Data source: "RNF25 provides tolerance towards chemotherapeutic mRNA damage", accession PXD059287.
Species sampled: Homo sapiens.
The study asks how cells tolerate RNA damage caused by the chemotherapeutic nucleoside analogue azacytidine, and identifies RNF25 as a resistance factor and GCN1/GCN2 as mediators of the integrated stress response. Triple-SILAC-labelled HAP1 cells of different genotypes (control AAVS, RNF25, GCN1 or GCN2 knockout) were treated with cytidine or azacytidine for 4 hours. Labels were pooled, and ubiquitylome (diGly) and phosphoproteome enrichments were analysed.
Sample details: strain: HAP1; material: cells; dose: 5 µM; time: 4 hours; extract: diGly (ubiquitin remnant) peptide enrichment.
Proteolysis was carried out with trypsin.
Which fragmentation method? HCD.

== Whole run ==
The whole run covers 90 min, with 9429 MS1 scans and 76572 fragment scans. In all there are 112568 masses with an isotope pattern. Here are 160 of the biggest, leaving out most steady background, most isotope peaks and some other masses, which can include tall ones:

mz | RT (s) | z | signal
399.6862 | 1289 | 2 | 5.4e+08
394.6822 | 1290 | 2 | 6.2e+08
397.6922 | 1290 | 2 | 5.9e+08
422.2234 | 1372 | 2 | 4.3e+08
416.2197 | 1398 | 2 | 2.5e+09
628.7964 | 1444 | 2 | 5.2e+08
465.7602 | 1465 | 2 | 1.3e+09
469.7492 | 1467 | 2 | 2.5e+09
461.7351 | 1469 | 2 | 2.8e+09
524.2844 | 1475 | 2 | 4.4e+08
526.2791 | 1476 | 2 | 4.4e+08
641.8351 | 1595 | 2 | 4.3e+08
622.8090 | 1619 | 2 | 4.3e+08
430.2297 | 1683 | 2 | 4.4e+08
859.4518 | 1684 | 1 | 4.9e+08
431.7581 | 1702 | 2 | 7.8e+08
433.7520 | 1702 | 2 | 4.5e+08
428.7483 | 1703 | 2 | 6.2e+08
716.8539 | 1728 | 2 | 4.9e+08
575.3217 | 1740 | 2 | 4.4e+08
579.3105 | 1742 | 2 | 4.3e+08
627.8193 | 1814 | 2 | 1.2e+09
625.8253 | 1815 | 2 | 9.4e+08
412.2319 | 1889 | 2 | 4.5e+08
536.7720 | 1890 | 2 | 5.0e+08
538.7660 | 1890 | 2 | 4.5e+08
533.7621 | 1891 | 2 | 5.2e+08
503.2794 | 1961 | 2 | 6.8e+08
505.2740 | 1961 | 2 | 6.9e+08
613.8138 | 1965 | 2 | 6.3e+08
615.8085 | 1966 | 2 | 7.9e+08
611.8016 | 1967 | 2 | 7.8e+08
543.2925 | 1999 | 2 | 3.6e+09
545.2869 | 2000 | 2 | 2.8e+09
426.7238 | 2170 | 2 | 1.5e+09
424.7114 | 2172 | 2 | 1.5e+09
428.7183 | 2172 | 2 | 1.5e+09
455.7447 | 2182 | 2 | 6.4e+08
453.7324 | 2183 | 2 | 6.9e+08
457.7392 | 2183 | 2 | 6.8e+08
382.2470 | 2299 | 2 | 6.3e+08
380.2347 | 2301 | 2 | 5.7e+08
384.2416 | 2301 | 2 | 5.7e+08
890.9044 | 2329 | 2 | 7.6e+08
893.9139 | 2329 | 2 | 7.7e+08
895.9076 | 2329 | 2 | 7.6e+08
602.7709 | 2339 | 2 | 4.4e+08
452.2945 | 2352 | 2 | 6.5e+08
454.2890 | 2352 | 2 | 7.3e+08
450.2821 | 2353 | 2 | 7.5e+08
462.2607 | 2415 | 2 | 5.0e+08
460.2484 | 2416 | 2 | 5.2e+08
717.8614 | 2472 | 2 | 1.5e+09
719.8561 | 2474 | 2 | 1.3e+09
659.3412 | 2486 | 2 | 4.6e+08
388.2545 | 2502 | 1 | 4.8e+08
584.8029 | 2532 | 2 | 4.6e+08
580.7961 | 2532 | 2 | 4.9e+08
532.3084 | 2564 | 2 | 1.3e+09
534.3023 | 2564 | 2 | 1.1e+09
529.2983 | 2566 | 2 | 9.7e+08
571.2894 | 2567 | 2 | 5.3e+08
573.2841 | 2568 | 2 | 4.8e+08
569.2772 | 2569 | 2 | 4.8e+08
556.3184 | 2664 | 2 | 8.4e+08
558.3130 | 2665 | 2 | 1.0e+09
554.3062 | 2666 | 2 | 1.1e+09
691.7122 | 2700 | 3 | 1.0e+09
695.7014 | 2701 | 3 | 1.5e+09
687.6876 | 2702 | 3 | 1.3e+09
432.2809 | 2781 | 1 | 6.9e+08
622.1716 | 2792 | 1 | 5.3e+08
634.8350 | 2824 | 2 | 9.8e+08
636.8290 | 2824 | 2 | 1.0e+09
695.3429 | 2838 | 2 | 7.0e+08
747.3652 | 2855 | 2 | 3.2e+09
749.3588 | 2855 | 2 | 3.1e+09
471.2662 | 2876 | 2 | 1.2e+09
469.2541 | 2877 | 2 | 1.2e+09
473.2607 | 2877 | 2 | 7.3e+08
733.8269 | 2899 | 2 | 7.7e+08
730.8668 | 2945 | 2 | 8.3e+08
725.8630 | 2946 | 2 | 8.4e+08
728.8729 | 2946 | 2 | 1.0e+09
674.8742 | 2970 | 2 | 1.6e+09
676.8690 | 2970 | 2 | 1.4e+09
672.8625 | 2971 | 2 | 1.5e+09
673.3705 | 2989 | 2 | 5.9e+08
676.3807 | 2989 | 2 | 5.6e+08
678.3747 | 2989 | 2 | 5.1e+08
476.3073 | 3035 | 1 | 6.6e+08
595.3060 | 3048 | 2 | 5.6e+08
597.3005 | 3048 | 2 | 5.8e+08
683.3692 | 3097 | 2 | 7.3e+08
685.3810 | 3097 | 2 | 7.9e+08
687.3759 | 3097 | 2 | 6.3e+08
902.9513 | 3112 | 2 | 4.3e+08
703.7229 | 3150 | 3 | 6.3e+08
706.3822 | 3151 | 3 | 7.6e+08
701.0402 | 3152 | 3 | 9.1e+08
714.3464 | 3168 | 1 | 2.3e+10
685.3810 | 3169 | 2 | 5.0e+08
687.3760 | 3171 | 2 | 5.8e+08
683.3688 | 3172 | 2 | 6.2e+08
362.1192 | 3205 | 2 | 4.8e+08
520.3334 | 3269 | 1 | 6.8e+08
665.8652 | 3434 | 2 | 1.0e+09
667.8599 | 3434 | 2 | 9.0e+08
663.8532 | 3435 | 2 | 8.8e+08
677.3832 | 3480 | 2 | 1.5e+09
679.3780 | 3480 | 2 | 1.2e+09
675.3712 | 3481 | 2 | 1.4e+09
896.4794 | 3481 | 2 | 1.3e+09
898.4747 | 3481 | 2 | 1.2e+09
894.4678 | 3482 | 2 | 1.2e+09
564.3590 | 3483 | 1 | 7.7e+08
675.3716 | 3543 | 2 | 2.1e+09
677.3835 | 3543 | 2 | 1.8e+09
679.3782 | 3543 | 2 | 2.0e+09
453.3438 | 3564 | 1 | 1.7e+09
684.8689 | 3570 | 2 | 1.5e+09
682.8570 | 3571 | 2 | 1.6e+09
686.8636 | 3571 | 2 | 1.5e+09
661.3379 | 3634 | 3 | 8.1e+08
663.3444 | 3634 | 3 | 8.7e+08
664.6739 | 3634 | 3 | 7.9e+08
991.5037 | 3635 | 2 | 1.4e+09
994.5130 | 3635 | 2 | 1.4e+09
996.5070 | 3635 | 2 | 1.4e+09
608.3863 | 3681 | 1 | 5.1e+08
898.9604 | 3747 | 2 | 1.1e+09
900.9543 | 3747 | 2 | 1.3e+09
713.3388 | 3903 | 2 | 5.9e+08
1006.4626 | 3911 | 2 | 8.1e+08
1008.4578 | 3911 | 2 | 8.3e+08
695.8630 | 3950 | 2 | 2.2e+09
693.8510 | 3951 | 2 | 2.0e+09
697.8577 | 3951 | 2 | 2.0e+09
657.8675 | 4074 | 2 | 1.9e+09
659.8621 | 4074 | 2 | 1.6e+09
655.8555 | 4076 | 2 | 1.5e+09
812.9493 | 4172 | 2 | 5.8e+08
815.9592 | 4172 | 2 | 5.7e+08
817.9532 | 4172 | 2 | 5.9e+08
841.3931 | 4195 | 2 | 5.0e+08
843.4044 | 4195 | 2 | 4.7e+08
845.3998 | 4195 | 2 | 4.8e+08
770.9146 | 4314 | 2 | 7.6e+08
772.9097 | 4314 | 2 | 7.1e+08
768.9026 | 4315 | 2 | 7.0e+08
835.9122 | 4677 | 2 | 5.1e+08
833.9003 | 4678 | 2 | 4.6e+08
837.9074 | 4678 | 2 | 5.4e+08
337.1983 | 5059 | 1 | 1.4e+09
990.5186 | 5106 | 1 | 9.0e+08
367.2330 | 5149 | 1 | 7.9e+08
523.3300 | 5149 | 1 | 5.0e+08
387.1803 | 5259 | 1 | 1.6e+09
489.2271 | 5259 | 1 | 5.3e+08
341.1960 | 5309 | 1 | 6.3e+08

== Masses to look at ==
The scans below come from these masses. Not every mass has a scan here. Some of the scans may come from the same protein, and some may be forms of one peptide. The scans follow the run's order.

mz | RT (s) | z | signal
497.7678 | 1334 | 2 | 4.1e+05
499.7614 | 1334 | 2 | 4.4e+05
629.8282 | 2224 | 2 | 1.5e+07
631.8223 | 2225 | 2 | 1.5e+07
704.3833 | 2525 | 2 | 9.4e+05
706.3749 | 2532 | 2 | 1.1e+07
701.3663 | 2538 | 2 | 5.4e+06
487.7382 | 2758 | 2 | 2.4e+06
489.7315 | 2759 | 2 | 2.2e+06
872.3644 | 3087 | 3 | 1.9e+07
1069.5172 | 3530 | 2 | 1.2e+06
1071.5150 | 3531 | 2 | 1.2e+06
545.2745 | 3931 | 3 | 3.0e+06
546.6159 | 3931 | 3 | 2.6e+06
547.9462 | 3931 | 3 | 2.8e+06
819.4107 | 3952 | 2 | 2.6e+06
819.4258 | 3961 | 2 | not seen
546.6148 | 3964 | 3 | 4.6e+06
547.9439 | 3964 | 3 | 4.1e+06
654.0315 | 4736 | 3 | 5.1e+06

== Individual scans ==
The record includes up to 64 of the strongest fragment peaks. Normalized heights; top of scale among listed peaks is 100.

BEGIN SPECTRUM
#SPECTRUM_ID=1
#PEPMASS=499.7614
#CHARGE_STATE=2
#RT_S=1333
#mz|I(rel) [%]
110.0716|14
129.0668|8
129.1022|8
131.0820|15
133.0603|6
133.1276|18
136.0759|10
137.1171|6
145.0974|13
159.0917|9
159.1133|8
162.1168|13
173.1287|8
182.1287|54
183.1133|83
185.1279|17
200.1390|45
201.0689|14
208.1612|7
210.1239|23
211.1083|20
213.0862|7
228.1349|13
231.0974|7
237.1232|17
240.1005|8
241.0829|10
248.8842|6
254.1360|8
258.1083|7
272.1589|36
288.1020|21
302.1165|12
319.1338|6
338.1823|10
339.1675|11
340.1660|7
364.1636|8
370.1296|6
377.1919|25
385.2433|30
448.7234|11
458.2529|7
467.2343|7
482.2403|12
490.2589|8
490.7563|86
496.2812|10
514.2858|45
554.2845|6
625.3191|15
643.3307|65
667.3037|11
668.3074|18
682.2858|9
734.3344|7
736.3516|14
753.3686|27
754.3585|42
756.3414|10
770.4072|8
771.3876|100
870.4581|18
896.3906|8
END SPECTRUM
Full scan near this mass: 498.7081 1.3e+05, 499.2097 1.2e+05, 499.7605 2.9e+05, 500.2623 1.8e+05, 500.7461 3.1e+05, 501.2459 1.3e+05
Best match: QVQEEISR[+10.0083] [99%]
Fragment ions: 185.1279: y1; 272.1589: y2; 385.2433: y3; 514.2858: y4; 643.3307: y5; 771.3876: y6; 870.4581: y7; 228.1349: b2; 496.2812: y4-18; 625.3191: y5-18; 754.3585: y6-17; 377.1919: y6-18^2+; 210.1239: b2-18; 211.1083: b2-17; 338.1823: b3-18; 339.1675: b3-17; 200.1390: a2; 490.7563: p-18^2+; 240.1005: int(QE-18); 258.1083: int(QE)

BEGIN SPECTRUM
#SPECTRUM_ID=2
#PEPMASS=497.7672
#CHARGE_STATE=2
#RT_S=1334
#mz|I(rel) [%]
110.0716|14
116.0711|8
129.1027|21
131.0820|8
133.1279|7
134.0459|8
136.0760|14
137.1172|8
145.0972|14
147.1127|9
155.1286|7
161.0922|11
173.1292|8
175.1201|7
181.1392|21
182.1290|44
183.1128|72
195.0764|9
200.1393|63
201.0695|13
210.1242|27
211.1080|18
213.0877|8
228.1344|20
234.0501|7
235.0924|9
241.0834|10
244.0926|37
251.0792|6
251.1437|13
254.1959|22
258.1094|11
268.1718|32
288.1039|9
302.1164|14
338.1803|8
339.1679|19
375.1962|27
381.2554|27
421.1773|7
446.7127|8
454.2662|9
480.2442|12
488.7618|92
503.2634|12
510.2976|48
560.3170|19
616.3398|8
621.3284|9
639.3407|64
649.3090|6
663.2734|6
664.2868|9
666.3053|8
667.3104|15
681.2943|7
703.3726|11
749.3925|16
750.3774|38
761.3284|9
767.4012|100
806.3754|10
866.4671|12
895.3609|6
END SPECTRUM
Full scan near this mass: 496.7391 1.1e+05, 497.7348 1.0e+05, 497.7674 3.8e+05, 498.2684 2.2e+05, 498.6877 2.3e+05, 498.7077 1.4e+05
Against scan 1, this peptide measures about 3.99 Da lighter. Recurring here: scan 1's b2. Shifted by that mass: scan 1's y1 to 181.1392, y2 to 268.1718, y3 to 381.2554, y4 to 510.2976, y5 to 639.3407.
Best match: QVQEEISR[+6.0201] [99%]
Fragment ions: 181.1392: y1; 268.1718: y2; 381.2554: y3; 510.2976: y4; 639.3407: y5; 767.4012: y6; 866.4671: y7; 228.1344: b2; 251.1437: y2-17; 621.3284: y5-18; 749.3925: y6-18; 750.3774: y6-17; 375.1962: y6-18^2+; 210.1242: b2-18; 211.1080: b2-17; 338.1803: b3-18; 339.1679: b3-17; 200.1393: a2; 488.7618: p-18^2+; 258.1094: int(QE)

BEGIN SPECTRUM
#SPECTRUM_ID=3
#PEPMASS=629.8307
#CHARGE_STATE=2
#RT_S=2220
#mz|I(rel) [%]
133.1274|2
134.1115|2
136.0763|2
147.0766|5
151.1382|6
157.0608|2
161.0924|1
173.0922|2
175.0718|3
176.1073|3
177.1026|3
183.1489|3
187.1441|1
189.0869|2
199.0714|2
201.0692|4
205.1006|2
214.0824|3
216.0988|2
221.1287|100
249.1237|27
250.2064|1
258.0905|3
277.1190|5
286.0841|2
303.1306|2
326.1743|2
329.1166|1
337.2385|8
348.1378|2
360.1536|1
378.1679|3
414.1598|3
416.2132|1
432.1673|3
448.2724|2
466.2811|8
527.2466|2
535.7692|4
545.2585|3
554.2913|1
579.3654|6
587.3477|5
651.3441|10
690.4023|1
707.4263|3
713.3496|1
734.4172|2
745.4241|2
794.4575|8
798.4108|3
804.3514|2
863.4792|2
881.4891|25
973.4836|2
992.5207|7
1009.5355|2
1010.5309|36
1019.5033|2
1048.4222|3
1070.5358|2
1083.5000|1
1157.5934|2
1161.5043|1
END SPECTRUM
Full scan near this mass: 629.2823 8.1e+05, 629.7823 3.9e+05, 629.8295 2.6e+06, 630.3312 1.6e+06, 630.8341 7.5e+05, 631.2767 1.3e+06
Best match: TFESSQIESVK[+4.0251] [99%]
Fragment ions: 151.1382: y1; 250.2064: y2; 337.2385: y3; 466.2811: y4; 579.3654: y5; 707.4263: y6; 794.4575: y7; 881.4891: y8; 1010.5309: y9; 1157.5934: y10; 249.1237: b2; 378.1679: b3; 133.1274: y1-18; 134.1115: y1-17; 448.2724: y4-18; 690.4023: y6-17; 863.4792: y8-18; 992.5207: y9-18; 360.1536: b3-18; 221.1287: a2; 147.0766: int(SS-28); 157.0608: int(SS-18); 175.0718: int(SS); 216.0988: int(SQ); 277.1190: int(FE); 303.1306: int(SSQ); 416.2132: int(SSQI)

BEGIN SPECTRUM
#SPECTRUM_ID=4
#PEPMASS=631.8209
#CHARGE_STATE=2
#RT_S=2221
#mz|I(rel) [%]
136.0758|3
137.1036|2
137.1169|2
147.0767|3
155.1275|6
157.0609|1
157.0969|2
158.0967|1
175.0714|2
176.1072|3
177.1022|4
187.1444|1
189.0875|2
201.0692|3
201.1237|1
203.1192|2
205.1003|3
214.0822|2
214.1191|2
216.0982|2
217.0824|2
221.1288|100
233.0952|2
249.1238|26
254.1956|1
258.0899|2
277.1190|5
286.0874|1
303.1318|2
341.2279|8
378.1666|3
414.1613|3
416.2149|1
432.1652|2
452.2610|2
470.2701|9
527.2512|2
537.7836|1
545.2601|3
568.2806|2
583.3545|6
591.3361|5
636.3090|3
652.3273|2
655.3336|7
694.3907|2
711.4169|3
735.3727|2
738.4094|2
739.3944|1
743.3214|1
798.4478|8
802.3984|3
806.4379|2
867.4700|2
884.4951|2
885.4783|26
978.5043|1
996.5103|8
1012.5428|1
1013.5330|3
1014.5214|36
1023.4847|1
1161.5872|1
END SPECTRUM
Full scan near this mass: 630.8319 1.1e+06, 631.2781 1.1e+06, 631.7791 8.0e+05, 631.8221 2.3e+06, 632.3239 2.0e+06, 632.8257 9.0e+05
Compared with scan 3, the neutral mass is about 3.98 Da heavier. The peaks in common include scan 3's b2 and b3. Moved by the same mass: that scan's y3 to 341.2279, y4 to 470.2701, y5 to 583.3545, y6 to 711.4169, y7 to 798.4478.
Best match: TFESSQIESVK[+8.0142] [99%]
Fragment ions: 155.1275: y1; 254.1956: y2; 341.2279: y3; 470.2701: y4; 583.3545: y5; 711.4169: y6; 798.4478: y7; 885.4783: y8; 1014.5214: y9; 1161.5872: y10; 249.1238: b2; 378.1666: b3; 137.1169: y1-18; 452.2610: y4-18; 694.3907: y6-17; 867.4700: y8-18; 996.5103: y9-18; 221.1288: a2; 147.0767: int(SS-28); 157.0609: int(SS-18); 175.0714: int(SS); 189.0875: int(ES-28); 216.0982: int(SQ); 217.0824: int(ES); 277.1190: int(FE); 303.1318: int(SSQ); 416.2149: int(SSQI)

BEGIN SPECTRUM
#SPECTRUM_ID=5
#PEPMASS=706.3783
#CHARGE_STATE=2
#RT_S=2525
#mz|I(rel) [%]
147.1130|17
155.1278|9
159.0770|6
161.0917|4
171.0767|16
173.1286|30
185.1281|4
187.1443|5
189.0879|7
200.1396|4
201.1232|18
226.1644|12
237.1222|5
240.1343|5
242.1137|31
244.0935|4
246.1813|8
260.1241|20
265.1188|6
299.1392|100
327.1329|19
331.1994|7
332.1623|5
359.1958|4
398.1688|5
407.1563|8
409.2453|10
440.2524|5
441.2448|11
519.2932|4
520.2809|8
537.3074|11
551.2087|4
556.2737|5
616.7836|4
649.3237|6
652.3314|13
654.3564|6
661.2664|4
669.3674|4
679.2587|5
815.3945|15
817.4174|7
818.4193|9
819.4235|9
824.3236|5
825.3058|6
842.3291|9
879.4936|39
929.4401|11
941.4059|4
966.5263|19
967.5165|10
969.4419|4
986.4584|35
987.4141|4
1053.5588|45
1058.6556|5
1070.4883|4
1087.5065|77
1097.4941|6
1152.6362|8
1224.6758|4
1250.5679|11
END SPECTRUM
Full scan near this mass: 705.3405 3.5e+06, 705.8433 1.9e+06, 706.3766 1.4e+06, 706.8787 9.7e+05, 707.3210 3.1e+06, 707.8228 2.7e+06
Best match: TSAVSSPLLDQQR[+10.0083] [99%]
Fragment ions: 185.1281: y1; 441.2448: y3; 556.2737: y4; 669.3674: y5; 879.4936: y7; 440.2524: y7^2+; 966.5263: y8; 1053.5588: y9; 1152.6362: y10; 189.0879: b2; 260.1241: b3; 359.1958: b4; 652.3314: y5-17; 171.0767: b2-18; 242.1137: b3-18; 161.0917: a2; 331.1994: a4

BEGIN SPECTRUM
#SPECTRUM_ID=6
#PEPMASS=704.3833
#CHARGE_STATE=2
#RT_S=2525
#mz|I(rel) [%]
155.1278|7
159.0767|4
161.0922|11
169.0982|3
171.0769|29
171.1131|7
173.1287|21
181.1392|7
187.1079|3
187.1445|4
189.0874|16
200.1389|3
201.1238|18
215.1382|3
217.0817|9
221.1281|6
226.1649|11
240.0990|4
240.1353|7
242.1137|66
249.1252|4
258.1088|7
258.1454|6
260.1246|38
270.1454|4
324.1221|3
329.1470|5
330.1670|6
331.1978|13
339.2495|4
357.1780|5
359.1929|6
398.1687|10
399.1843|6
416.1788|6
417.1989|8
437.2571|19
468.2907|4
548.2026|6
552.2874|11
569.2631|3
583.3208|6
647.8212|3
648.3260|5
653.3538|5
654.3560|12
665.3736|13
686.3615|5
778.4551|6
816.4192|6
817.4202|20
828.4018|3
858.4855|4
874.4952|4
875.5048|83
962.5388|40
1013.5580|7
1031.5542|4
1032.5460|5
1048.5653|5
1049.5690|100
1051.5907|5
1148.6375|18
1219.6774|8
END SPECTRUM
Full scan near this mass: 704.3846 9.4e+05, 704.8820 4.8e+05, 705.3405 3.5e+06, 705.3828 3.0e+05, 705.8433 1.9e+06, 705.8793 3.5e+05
Compared with scan 5, this peptide measures about 3.99 Da lighter. Recurring here: scan 5's b2, b3 and b4. Shifted by that mass: that scan's y1 to 181.1392, y3 to 437.2571, y4 to 552.2874, y5 to 665.3736, y7 to 875.5048.
Best match: TSAVSSPLLDQQR[+6.0201] [99%]
Fragment ions: 181.1392: y1; 437.2571: y3; 552.2874: y4; 665.3736: y5; 778.4551: y6; 875.5048: y7; 962.5388: y8; 1049.5690: y9; 1148.6375: y10; 1219.6774: y11; 189.0874: b2; 260.1246: b3; 359.1929: b4; 858.4855: y7-17; 1031.5542: y9-18; 1032.5460: y9-17; 171.0769: b2-18; 242.1137: b3-18; 161.0922: a2; 331.1978: a4; 159.0767: int(SA); 169.0982: int(VS-18); 171.1131: int(AV); 187.1079: int(VS); 240.1353: int(SAV-18); 258.1454: int(SAV); 357.1780: int(LDQ)

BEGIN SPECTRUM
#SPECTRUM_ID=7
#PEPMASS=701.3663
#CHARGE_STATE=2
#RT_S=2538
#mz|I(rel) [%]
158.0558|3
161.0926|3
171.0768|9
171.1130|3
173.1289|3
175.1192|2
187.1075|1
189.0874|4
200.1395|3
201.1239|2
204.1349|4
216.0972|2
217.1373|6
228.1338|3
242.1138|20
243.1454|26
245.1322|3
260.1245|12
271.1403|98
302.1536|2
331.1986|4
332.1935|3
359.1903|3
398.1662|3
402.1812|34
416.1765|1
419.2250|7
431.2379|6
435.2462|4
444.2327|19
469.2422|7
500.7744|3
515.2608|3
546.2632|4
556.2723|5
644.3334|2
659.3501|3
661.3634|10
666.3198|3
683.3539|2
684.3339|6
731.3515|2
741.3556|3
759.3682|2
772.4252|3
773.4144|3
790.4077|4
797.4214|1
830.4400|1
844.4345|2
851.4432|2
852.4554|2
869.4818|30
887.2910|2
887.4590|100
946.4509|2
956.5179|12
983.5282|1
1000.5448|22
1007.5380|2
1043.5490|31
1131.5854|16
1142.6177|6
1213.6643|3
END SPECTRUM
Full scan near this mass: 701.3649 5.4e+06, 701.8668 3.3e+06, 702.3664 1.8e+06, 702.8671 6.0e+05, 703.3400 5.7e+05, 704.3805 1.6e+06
Against scan 6, this peptide measures about 6.03 Da lighter. The peaks in common include that scan's b2, b3 and b4. Shifted by that mass: that scan's y4 to 546.2632, y5 to 659.3501, y6 to 772.4252, y7 to 869.4818, y8 to 956.5179.
Best match: TSAVSSPLLDQQR [90%]
Fragment ions: 175.1192: y1; 431.2379: y3; 546.2632: y4; 659.3501: y5; 772.4252: y6; 869.4818: y7; 435.2462: y7^2+; 956.5179: y8; 1043.5490: y9; 1142.6177: y10; 1213.6643: y11; 189.0874: b2; 260.1245: b3; 359.1903: b4; 852.4554: y7-17; 171.0768: b2-18; 242.1138: b3-18; 161.0926: a2; 331.1986: a4

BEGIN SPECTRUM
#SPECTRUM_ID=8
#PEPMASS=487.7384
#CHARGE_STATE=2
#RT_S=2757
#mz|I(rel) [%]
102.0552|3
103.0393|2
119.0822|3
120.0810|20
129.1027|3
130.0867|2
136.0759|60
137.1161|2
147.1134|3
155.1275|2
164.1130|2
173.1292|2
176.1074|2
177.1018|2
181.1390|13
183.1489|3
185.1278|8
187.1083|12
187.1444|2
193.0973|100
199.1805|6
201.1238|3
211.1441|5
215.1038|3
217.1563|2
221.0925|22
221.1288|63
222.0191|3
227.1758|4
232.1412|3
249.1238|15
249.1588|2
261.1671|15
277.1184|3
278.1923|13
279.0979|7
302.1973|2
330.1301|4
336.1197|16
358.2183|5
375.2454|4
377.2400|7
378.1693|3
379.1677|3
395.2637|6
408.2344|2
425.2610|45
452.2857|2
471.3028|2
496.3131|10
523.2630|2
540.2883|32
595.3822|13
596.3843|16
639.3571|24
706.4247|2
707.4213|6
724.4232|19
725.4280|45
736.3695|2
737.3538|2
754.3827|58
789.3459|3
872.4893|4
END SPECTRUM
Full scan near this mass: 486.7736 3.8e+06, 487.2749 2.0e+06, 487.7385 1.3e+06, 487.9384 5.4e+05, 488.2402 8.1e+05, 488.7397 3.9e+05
Best match: GYDVDFPR[+6.0201] [99%]
Fragment ions: 181.1390: y1; 278.1923: y2; 425.2610: y3; 540.2883: y4; 639.3571: y5; 754.3827: y6; 221.0925: b2; 336.1197: b3; 164.1130: y1-17; 261.1671: y2-17; 408.2344: y3-17; 523.2630: y4-17; 736.3695: y6-18; 737.3538: y6-17; 193.0973: a2; 187.1083: int(DV-28); 215.1038: int(DV); 279.0979: int(YD); 330.1301: int(DVD); 378.1693: int(YDV); 120.0810: Imm-F; 136.0759: Imm-Y

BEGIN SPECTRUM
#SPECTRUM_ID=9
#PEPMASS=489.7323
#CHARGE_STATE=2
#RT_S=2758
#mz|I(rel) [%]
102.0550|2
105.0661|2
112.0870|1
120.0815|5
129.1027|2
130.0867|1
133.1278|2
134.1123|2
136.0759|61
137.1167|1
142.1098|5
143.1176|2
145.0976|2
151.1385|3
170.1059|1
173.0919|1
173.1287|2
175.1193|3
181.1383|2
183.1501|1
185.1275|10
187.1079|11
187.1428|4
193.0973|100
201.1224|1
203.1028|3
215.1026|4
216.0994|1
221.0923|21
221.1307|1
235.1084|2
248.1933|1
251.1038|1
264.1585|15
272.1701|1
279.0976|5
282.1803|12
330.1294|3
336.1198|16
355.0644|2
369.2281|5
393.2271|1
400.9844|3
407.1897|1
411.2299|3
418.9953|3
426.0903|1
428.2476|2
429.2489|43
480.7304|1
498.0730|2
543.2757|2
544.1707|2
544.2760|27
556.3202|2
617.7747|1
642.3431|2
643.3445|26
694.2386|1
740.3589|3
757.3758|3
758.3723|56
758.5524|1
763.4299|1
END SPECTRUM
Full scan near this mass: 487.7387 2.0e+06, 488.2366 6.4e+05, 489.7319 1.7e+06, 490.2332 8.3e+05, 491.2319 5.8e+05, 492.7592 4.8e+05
Against scan 8, this peptide measures about 3.99 Da heavier. Shared peaks include scan 8's b2 and b3. Moved by the same mass: that scan's y1 to 185.1275, y2 to 282.1803, y3 to 429.2489, y4 to 544.2760, y5 to 643.3445.
Best match: GYDVDFPR[+10.0083] [99%]
Fragment ions: 185.1275: y1; 282.1803: y2; 429.2489: y3; 544.2760: y4; 643.3445: y5; 758.3723: y6; 221.0923: b2; 336.1198: b3; 740.3589: y6-18; 193.0973: a2; 480.7304: p-18^2+; 187.1079: int(DV-28); 215.1026: int(DV); 251.1038: int(YD-28); 279.0976: int(YD); 330.1294: int(DVD); 120.0815: Imm-F; 136.0759: Imm-Y

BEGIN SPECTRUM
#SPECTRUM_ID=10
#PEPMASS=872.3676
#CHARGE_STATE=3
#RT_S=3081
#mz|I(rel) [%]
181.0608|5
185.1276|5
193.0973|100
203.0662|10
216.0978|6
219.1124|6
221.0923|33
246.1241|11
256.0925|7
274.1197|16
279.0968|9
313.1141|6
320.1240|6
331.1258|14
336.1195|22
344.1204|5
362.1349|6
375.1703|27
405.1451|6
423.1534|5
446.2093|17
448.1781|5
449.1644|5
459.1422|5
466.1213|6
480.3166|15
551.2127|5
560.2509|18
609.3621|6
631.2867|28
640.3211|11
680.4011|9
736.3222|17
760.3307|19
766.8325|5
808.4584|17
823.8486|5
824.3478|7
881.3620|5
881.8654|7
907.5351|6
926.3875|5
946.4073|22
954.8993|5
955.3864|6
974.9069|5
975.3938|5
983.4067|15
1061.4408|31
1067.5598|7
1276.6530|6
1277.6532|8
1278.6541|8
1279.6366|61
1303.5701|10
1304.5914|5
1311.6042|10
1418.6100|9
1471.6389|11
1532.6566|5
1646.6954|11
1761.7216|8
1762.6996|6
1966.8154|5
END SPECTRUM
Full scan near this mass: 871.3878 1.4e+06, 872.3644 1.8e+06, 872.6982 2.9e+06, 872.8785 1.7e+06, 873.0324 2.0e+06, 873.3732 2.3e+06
Best match: GYDSAGVGFDGGNDK[+114.0429]DWEANAC[+125.0477]K [90%]
Fragment ions: 375.1703: y2; 446.2093: y3; 560.2509: y4; 631.2867: y5; 760.3307: y6; 946.4073: y7; 1061.4408: y8; 1303.5701: y9; 1418.6100: y10; 1532.6566: y11; 766.8325: y11^2+; 1646.6954: y13; 823.8486: y13^2+; 1761.7216: y14; 881.3620: y14^2+; 954.8993: y15^2+; 983.4067: y16^2+; 221.0923: b2; 336.1195: b3; 423.1534: b4; 551.2127: b6; 974.9069: y16-17^2+; 405.1451: b4-18; 1966.8154: b18-18; 193.0973: a2; 203.0662: int(DS); 216.0978: int(SAG); 279.0968: int(YD); 320.1240: int(GFD); 331.1258: int(DSAG); 344.1204: int(DGGN); 824.3478: y13^2+ 13C; 881.8654: y14^2+ 13C

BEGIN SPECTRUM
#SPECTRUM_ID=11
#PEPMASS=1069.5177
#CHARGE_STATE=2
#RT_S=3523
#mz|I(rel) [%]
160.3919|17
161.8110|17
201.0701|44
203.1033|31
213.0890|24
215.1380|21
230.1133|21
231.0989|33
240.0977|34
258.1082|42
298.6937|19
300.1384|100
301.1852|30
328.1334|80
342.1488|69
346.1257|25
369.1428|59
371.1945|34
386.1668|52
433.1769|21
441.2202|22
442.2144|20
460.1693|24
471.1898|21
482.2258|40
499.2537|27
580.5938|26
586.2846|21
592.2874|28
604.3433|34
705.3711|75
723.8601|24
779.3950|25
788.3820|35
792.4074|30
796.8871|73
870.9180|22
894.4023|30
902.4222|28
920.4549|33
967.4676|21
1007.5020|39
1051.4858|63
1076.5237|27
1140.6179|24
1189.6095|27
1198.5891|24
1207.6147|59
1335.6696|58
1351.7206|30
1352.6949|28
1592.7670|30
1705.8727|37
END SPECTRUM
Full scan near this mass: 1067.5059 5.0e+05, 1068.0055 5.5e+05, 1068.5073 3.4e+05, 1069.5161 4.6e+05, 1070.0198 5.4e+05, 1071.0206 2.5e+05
Best match: TEDNK[+4.0251]LSQSSIQQELC[+125.0477]VS [90%]
Fragment ions: 433.1769: y3; 231.0989: b2; 346.1257: b3; 460.1693: b4; 592.2874: b5; 705.3711: b6; 792.4074: b7; 920.4549: b8; 1007.5020: b9; 1207.6147: b11; 1335.6696: b12; 1592.7670: b14; 796.8871: b14^2+; 1705.8727: b15; 967.4676: b16^2+; 213.0890: b2-18; 1076.5237: b10-18; 1189.6095: b11-18; 723.8601: b13-17^2+; 788.3820: b14-17^2+; 203.1033: a2; 230.1133: int(QE-28); 240.0977: int(QE-18); 258.1082: int(QE); 300.1384: int(C[+125.0477]V-28); 328.1334: int(C[+125.0477]V); 342.1488: int(LC[+125.0477]); 371.1945: int(QEL); 386.1668: int(QQE); 441.2202: int(LC[+125.0477]V); 471.1898: int(ELC[+125.0477]); 499.2537: int(IQQE)

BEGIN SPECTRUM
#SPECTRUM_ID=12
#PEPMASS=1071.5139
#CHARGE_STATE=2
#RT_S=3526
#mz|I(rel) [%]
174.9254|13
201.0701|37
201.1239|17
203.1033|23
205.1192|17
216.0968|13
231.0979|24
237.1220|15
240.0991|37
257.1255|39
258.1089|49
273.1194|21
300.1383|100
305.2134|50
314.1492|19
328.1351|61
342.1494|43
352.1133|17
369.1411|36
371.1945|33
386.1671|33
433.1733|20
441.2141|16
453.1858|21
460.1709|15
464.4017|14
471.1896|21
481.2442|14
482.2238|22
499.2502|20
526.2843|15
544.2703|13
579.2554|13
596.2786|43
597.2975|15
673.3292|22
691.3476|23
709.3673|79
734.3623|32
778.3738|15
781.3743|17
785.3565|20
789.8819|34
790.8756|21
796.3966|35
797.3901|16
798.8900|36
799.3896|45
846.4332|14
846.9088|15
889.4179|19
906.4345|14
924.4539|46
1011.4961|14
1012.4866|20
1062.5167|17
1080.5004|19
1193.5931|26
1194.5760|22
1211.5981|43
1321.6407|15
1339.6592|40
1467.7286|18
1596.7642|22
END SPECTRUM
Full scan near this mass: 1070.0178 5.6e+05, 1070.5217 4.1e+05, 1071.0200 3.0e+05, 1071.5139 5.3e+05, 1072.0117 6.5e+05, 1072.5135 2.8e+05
Against scan 11, the neutral mass is about 3.99 Da heavier. The peaks in common include scan 11's b2, b4 and y3. Moved by the same mass: that scan's b5 to 596.2786, b6 to 709.3673, b7 to 796.3966, b8 to 924.4539, b9 to 1011.4961.
Best match: TEDNK[+8.0142]LSQSSIQQELC[+125.0477]VS [90%]
Fragment ions: 205.1192: y2; 433.1733: y3; 231.0979: b2; 460.1709: b4; 596.2786: b5; 709.3673: b6; 796.3966: b7; 924.4539: b8; 1011.4961: b9; 1211.5981: b11; 1339.6592: b12; 1467.7286: b13; 734.3623: b13^2+; 1596.7642: b14; 798.8900: b14^2+; 785.3565: y6-18; 1012.4866: y17-17^2+; 579.2554: b5-17; 691.3476: b6-18; 778.3738: b7-18; 906.4345: b8-18; 1080.5004: b10-18; 1193.5931: b11-18; 1194.5760: b11-17; 597.2975: b11-18^2+; 1321.6407: b12-18; 789.8819: b14-18^2+; 846.4332: b15-18^2+; 846.9088: b15-17^2+; 203.1033: a2; 1062.5167: p-18^2+; 201.1239: int(LS); 216.0968: int(SQ); 240.0991: int(QE-18); 257.1255: int(QQ); 258.1089: int(QE); 300.1383: int(C[+125.0477]V-28); 328.1351: int(C[+125.0477]V); 342.1494: int(LC[+125.0477]); 371.1945: int(QEL); 386.1671: int(QQE); 471.1896: int(ELC[+125.0477]); 499.2502: int(IQQE); 799.3896: b14^2+ 13C

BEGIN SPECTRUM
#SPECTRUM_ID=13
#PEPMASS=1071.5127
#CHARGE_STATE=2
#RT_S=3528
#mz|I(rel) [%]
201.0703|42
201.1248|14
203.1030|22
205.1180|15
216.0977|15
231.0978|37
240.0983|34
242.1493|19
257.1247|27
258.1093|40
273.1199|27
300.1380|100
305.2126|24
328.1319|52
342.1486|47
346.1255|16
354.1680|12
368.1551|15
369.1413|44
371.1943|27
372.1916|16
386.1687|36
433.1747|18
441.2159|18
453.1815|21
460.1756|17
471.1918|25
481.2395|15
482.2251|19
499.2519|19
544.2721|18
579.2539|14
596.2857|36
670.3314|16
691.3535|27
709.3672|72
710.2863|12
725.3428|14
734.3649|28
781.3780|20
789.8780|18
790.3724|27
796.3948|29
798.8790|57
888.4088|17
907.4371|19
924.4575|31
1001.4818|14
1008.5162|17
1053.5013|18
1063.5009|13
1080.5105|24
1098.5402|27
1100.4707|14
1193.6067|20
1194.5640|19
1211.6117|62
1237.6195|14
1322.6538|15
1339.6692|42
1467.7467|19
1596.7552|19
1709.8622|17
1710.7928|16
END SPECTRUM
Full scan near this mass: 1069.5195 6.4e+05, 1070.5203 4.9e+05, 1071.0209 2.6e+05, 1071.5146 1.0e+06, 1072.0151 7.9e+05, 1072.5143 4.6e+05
The same precursor as scan 12 and at about the same time. The peaks in common include that scan's b8, b11, b12, b13^2+, b14, b14^2+, y2 and y3.
Best match: TEDNK[+8.0142]LSQSSIQQELC[+125.0477]VS [90%]
Fragment ions: 205.1180: y2; 433.1747: y3; 231.0978: b2; 346.1255: b3; 460.1756: b4; 596.2857: b5; 709.3672: b6; 796.3948: b7; 924.4575: b8; 1211.6117: b11; 1339.6692: b12; 670.3314: b12^2+; 734.3649: b13^2+; 1596.7552: b14; 798.8790: b14^2+; 1709.8622: b15; 579.2539: b5-17; 691.3535: b6-18; 907.4371: b8-17; 1080.5105: b10-18; 1193.6067: b11-18; 1194.5640: b11-17; 1322.6538: b12-17; 725.3428: b13-18^2+; 789.8780: b14-18^2+; 790.3724: b14-17^2+; 203.1030: a2; 201.1248: int(LS); 216.0977: int(SQ); 240.0983: int(QE-18); 242.1493: int(IQ); 257.1247: int(QQ); 258.1093: int(QE); 300.1380: int(C[+125.0477]V-28); 328.1319: int(C[+125.0477]V); 342.1486: int(LC[+125.0477]); 368.1551: int(QQE-18); 371.1943: int(QEL); 386.1687: int(QQE); 441.2159: int(LC[+125.0477]V); 453.1815: int(ELC[+125.0477]-18); 471.1918: int(ELC[+125.0477]); 499.2519: int(IQQE)

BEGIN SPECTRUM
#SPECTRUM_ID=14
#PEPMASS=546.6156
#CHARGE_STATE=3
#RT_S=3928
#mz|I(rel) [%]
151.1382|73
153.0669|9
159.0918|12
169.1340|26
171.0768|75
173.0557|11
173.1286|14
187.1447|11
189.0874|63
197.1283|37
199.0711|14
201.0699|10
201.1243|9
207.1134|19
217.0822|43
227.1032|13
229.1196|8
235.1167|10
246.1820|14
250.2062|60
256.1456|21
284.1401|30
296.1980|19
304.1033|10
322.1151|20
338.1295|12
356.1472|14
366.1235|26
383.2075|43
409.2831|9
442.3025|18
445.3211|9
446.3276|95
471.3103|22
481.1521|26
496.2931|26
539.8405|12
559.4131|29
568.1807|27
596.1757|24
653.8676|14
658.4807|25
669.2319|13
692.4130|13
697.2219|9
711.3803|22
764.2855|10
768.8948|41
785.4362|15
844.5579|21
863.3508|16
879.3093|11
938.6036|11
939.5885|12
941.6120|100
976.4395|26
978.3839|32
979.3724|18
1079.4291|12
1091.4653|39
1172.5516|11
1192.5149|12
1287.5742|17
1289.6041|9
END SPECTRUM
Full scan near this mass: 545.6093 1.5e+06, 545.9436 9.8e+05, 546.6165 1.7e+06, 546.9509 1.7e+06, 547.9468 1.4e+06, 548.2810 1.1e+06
Best match: TDDC[+125.0477]HPWVLPVVK[+4.0251] [90%]
Fragment ions: 151.1382: y1; 250.2062: y2; 446.3276: y4; 559.4131: y5; 658.4807: y6; 844.5579: y7; 941.6120: y8; 471.3103: y8^2+; 539.8405: y9^2+; 653.8676: y10^2+; 711.3803: y11^2+; 768.8948: y12^2+; 217.0822: b2; 697.2219: b5; 1079.4291: b8; 1192.5149: b9; 199.0711: b2-18; 189.0874: a2; 669.2319: a5; 169.1340: int(PV-28); 197.1283: int(PV); 235.1167: int(HP); 256.1456: int(PW-28); 284.1401: int(PW); 296.1980: int(PVV); 338.1295: int(C[+125.0477]H-28); 366.1235: int(C[+125.0477]H); 383.2075: int(PWV); 409.2831: int(VLPV); 481.1521: int(DC[+125.0477]H); 496.2931: int(PWVL); 596.1757: int(DDC[+125.0477]H); 692.4130: int(PWVLPV); 159.0918: Imm-W

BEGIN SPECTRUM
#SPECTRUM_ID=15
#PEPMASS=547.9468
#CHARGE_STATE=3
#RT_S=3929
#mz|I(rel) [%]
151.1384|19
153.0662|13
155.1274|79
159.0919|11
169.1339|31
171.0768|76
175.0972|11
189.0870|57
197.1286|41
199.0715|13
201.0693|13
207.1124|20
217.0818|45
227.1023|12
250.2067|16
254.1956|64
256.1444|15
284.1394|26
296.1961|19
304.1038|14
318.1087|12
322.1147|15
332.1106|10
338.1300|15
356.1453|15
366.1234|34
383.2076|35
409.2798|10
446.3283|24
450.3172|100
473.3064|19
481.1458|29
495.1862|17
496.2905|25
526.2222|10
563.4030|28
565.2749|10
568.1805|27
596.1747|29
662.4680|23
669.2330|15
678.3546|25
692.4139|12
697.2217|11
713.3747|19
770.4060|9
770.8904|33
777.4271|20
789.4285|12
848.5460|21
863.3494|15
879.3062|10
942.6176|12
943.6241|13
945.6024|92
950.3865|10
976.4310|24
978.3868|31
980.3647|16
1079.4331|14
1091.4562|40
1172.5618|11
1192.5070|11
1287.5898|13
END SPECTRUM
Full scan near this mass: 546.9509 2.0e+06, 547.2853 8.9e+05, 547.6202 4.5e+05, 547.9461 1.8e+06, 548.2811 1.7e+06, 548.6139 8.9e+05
Against scan 14, this peptide measures about 3.99 Da heavier. Shared peaks include that scan's b2, b5, b8 and b9. Shifted by that mass: that scan's y1 to 155.1274, y2 to 254.1956, y4 to 450.3172, y5 to 563.4030, y6 to 662.4680.
Best match: TDDC[+125.0477]HPWVLPVVK[+8.0142] [90%]
Fragment ions: 155.1274: y1; 254.1956: y2; 450.3172: y4; 563.4030: y5; 662.4680: y6; 848.5460: y7; 945.6024: y8; 473.3064: y8^2+; 713.3747: y11^2+; 770.8904: y12^2+; 217.0818: b2; 332.1106: b3; 697.2217: b5; 980.3647: b7; 1079.4331: b8; 1192.5070: b9; 199.0715: b2-18; 189.0870: a2; 669.2330: a5; 169.1339: int(PV-28); 197.1286: int(PV); 256.1444: int(PW-28); 284.1394: int(PW); 296.1961: int(PVV); 338.1300: int(C[+125.0477]H-28); 366.1234: int(C[+125.0477]H); 383.2076: int(PWV); 409.2798: int(VLPV); 496.2905: int(PWVL); 596.1747: int(DDC[+125.0477]H); 692.4139: int(PWVLPV); 159.0919: Imm-W

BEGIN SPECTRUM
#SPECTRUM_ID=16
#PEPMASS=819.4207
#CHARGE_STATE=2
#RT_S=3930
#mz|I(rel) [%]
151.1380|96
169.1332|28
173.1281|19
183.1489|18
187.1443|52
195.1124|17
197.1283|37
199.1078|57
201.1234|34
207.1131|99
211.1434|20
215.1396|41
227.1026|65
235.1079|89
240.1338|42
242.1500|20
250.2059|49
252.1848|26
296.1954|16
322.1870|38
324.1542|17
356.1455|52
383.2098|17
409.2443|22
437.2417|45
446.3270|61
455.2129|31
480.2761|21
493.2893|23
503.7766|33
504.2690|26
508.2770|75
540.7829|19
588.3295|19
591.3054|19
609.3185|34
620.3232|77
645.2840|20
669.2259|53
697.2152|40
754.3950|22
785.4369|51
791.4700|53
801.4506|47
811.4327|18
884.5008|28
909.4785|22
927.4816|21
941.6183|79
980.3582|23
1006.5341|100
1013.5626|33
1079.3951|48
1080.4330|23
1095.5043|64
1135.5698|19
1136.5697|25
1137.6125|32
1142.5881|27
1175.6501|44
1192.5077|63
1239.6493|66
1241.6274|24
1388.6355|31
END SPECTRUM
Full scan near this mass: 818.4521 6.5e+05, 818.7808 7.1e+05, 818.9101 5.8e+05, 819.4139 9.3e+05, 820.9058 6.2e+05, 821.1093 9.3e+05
Same neutral mass as scan 14, at another charge and at about the same time. Shared peaks include that scan's b5, b9, y1, y2, y4 and y8.
Best match: TDDC[+125.0477]HPWVLPVVK[+4.0251] [55%]; another sequence or form [45%]
Fragment ions: 151.1380: y1; 250.2059: y2; 446.3270: y4; 941.6183: y8; 697.2152: b5; 980.3582: b7; 1192.5077: b9; 645.2840: b10^2+; 1388.6355: b11; 669.2259: a5

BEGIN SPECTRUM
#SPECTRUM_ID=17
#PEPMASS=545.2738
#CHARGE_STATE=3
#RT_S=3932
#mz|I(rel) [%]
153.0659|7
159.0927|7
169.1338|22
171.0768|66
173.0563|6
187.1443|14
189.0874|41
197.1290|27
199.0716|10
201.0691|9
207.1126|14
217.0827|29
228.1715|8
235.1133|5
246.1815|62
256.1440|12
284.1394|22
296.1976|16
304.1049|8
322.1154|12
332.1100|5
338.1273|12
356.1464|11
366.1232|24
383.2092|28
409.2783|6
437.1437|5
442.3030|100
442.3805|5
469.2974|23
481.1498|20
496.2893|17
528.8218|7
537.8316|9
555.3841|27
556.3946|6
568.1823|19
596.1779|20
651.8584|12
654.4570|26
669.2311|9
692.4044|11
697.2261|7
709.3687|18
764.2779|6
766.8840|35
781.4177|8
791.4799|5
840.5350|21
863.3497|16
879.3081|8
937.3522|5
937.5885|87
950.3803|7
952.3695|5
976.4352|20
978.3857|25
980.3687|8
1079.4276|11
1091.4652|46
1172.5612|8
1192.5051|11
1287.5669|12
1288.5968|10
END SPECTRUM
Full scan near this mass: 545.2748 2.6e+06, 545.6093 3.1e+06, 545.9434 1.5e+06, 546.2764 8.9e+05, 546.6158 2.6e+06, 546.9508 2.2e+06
Relative to scan 14, the neutral mass is about 4.03 Da lighter. Shared peaks include scan 14's b2, b5, b8 and b9. Moved by the same mass: that scan's y2 to 246.1815, y4 to 442.3030, y5 to 555.3841, y6 to 654.4570, y7 to 840.5350.
Best match: TDDC[+125.0477]HPWVLPVVK [90%]
Fragment ions: 246.1815: y2; 442.3030: y4; 555.3841: y5; 654.4570: y6; 840.5350: y7; 937.5885: y8; 469.2974: y8^2+; 537.8316: y9^2+; 651.8584: y10^2+; 709.3687: y11^2+; 766.8840: y12^2+; 217.0827: b2; 332.1100: b3; 697.2261: b5; 1079.4276: b8; 1192.5051: b9; 228.1715: y2-18; 199.0716: b2-18; 189.0874: a2; 669.2311: a5; 169.1338: int(PV-28); 197.1290: int(PV); 256.1440: int(PW-28); 284.1394: int(PW); 296.1976: int(PVV); 338.1273: int(C[+125.0477]H-28); 366.1232: int(C[+125.0477]H); 383.2092: int(PWV); 481.1498: int(DC[+125.0477]H); 496.2893: int(PWVL); 596.1779: int(DDC[+125.0477]H); 159.0927: Imm-W

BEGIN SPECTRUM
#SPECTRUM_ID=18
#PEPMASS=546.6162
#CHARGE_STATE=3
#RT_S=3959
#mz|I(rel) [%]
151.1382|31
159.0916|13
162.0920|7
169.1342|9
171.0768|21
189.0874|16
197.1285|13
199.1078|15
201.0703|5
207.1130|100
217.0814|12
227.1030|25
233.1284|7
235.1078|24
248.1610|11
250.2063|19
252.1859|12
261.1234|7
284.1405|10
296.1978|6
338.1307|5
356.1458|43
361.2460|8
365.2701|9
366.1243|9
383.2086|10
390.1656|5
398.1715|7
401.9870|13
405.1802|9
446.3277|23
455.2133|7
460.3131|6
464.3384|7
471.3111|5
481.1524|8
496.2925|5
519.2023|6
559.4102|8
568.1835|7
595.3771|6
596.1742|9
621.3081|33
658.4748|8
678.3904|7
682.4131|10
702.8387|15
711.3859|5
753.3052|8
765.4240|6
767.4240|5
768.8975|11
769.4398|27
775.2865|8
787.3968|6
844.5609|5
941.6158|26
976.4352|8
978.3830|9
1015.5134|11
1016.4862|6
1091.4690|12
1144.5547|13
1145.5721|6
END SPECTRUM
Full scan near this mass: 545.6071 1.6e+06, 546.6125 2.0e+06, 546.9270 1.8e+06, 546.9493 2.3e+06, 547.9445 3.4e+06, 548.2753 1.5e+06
Same precursor as scan 14. The peaks in common include that scan's y4, y5, y6, y7, y8, y8^2+, y11^2+ and y12^2+.
Best match: TDDC[+125.0477]HPWVLPVVK[+4.0251] [90%]
Fragment ions: 151.1382: y1; 250.2063: y2; 446.3277: y4; 559.4102: y5; 658.4748: y6; 844.5609: y7; 941.6158: y8; 471.3111: y8^2+; 711.3859: y11^2+; 768.8975: y12^2+; 217.0814: b2; 189.0874: a2; 296.1978: int(PVV); 383.2086: int(PWV); 481.1524: int(DC[+125.0477]H); 496.2925: int(PWVL); 596.1742: int(DDC[+125.0477]H); 159.0916: Imm-W

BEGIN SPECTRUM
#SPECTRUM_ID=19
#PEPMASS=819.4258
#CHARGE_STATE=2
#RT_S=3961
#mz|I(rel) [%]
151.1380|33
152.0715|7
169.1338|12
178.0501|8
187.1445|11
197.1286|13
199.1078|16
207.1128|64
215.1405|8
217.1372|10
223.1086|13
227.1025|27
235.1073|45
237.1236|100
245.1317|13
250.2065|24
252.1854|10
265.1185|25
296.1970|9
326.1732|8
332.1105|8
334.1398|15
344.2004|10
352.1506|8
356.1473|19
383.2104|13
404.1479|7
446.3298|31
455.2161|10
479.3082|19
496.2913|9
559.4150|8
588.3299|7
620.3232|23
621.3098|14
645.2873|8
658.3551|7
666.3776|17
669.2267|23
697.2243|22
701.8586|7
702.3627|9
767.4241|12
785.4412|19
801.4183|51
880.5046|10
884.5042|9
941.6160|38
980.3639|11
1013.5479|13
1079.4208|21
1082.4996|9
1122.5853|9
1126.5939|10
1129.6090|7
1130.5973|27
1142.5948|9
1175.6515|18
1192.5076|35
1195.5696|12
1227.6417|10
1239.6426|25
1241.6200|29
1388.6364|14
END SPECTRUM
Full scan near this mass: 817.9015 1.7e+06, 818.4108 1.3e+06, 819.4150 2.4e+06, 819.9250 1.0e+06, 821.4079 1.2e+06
Same neutral mass as scan 18, at another charge and at about the same time. The peaks in common include scan 18's y1, y2, y4, y5 and y8.
Best match: TDDC[+125.0477]HPWVLPVVK[+4.0251] [70%]; another sequence or form [30%]
Fragment ions: 151.1380: y1; 250.2065: y2; 446.3298: y4; 559.4150: y5; 941.6160: y8; 332.1105: b3; 697.2243: b5; 980.3639: b7; 1079.4208: b8; 1192.5076: b9; 645.2873: b10^2+; 1388.6364: b11; 296.1970: int(PVV); 383.2104: int(PWV); 496.2913: int(PWVL)

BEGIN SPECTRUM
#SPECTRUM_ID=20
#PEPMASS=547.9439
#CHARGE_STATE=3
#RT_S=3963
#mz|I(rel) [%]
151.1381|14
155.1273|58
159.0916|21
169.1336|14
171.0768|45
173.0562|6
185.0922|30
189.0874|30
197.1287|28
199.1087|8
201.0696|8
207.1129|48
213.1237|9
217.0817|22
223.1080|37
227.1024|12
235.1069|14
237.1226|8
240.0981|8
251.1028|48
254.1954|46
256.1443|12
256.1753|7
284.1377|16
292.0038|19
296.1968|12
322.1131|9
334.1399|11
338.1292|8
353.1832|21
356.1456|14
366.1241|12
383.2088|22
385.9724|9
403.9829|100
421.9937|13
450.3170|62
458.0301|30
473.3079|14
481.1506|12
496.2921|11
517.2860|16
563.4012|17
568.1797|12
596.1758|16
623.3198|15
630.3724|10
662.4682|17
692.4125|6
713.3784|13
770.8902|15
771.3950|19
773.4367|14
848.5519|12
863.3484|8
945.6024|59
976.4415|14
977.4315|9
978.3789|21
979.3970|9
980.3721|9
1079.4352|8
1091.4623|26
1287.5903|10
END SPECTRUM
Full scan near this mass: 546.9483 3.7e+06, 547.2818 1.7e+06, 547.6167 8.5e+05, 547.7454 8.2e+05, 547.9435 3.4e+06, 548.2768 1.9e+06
The same precursor as scan 15. Shared peaks include that scan's y4, y5, y6, y7, y8, y8^2+, y11^2+ and y12^2+.
Best match: TDDC[+125.0477]HPWVLPVVK[+8.0142] [90%]
Fragment ions: 155.1273: y1; 254.1954: y2; 450.3170: y4; 563.4012: y5; 662.4682: y6; 848.5519: y7; 945.6024: y8; 473.3079: y8^2+; 713.3784: y11^2+; 770.8902: y12^2+; 217.0817: b2; 980.3721: b7; 1079.4352: b8; 189.0874: a2; 296.1968: int(PVV); 383.2088: int(PWV); 481.1506: int(DC[+125.0477]H); 496.2921: int(PWVL); 596.1758: int(DDC[+125.0477]H); 692.4125: int(PWVLPV); 159.0916: Imm-W; 771.3950: y12^2+ 13C

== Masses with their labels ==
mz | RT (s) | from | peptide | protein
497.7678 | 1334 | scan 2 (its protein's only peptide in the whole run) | QVQEEISR[+6.0201] | NUP58 (rests on one peptide)
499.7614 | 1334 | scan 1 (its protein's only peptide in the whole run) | QVQEEISR[+10.0083] | NUP58 (rests on one peptide)
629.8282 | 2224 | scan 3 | TFESSQIESVK[+4.0251] | ZC3H13
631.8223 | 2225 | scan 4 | TFESSQIESVK[+8.0142] | ZC3H13
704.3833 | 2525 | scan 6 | TSAVSSPLLDQQR[+6.0201] | ZC3H13
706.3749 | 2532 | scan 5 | TSAVSSPLLDQQR[+10.0083] | ZC3H13
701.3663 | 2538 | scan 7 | TSAVSSPLLDQQR | ZC3H13
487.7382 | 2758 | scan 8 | GYDVDFPR[+6.0201] | GFPT1 (or a close relative)
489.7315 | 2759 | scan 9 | GYDVDFPR[+10.0083] | GFPT1 (or a close relative)
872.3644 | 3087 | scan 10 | GYDSAGVGFDGGNDK[+114.0429]DWEANAC[+125.0477]K | GFPT1
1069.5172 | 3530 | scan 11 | TEDNK[+4.0251]LSQSSIQQELC[+125.0477]VS | ZC3H13
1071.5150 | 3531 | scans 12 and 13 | TEDNK[+8.0142]LSQSSIQQELC[+125.0477]VS | ZC3H13
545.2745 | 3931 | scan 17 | TDDC[+125.0477]HPWVLPVVK | GOT1
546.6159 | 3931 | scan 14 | TDDC[+125.0477]HPWVLPVVK[+4.0251] | GOT1
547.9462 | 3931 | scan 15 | TDDC[+125.0477]HPWVLPVVK[+8.0142] | GOT1
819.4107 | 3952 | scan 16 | TDDC[+125.0477]HPWVLPVVK[+4.0251] (uncertain) | GOT1, if the peptide is right
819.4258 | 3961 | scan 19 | TDDC[+125.0477]HPWVLPVVK[+4.0251] (uncertain) | GOT1, if the peptide is right
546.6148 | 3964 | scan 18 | TDDC[+125.0477]HPWVLPVVK[+4.0251] | GOT1
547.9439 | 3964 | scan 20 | TDDC[+125.0477]HPWVLPVVK[+8.0142] | GOT1
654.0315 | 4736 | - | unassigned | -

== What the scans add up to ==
- Scans 3, 4, 5, 6, 7, 11, 12 and 13: 3 peptides of Zinc finger CCCH domain-containing protein 13 (ZC3H13, Q5T200). These scans cover residues 237-249, 1378-1388 and 1651-1668 of its 1668 residues.
- Scans 8, 9 and 10: 2 peptides of Glutamine--fructose-6-phosphate aminotransferase [isomerizing] 1 (GFPT1, Q06210). These scans cover residues 34-56 and 683-690 of its 699 residues. 1 of the peptides could also come from a close relative.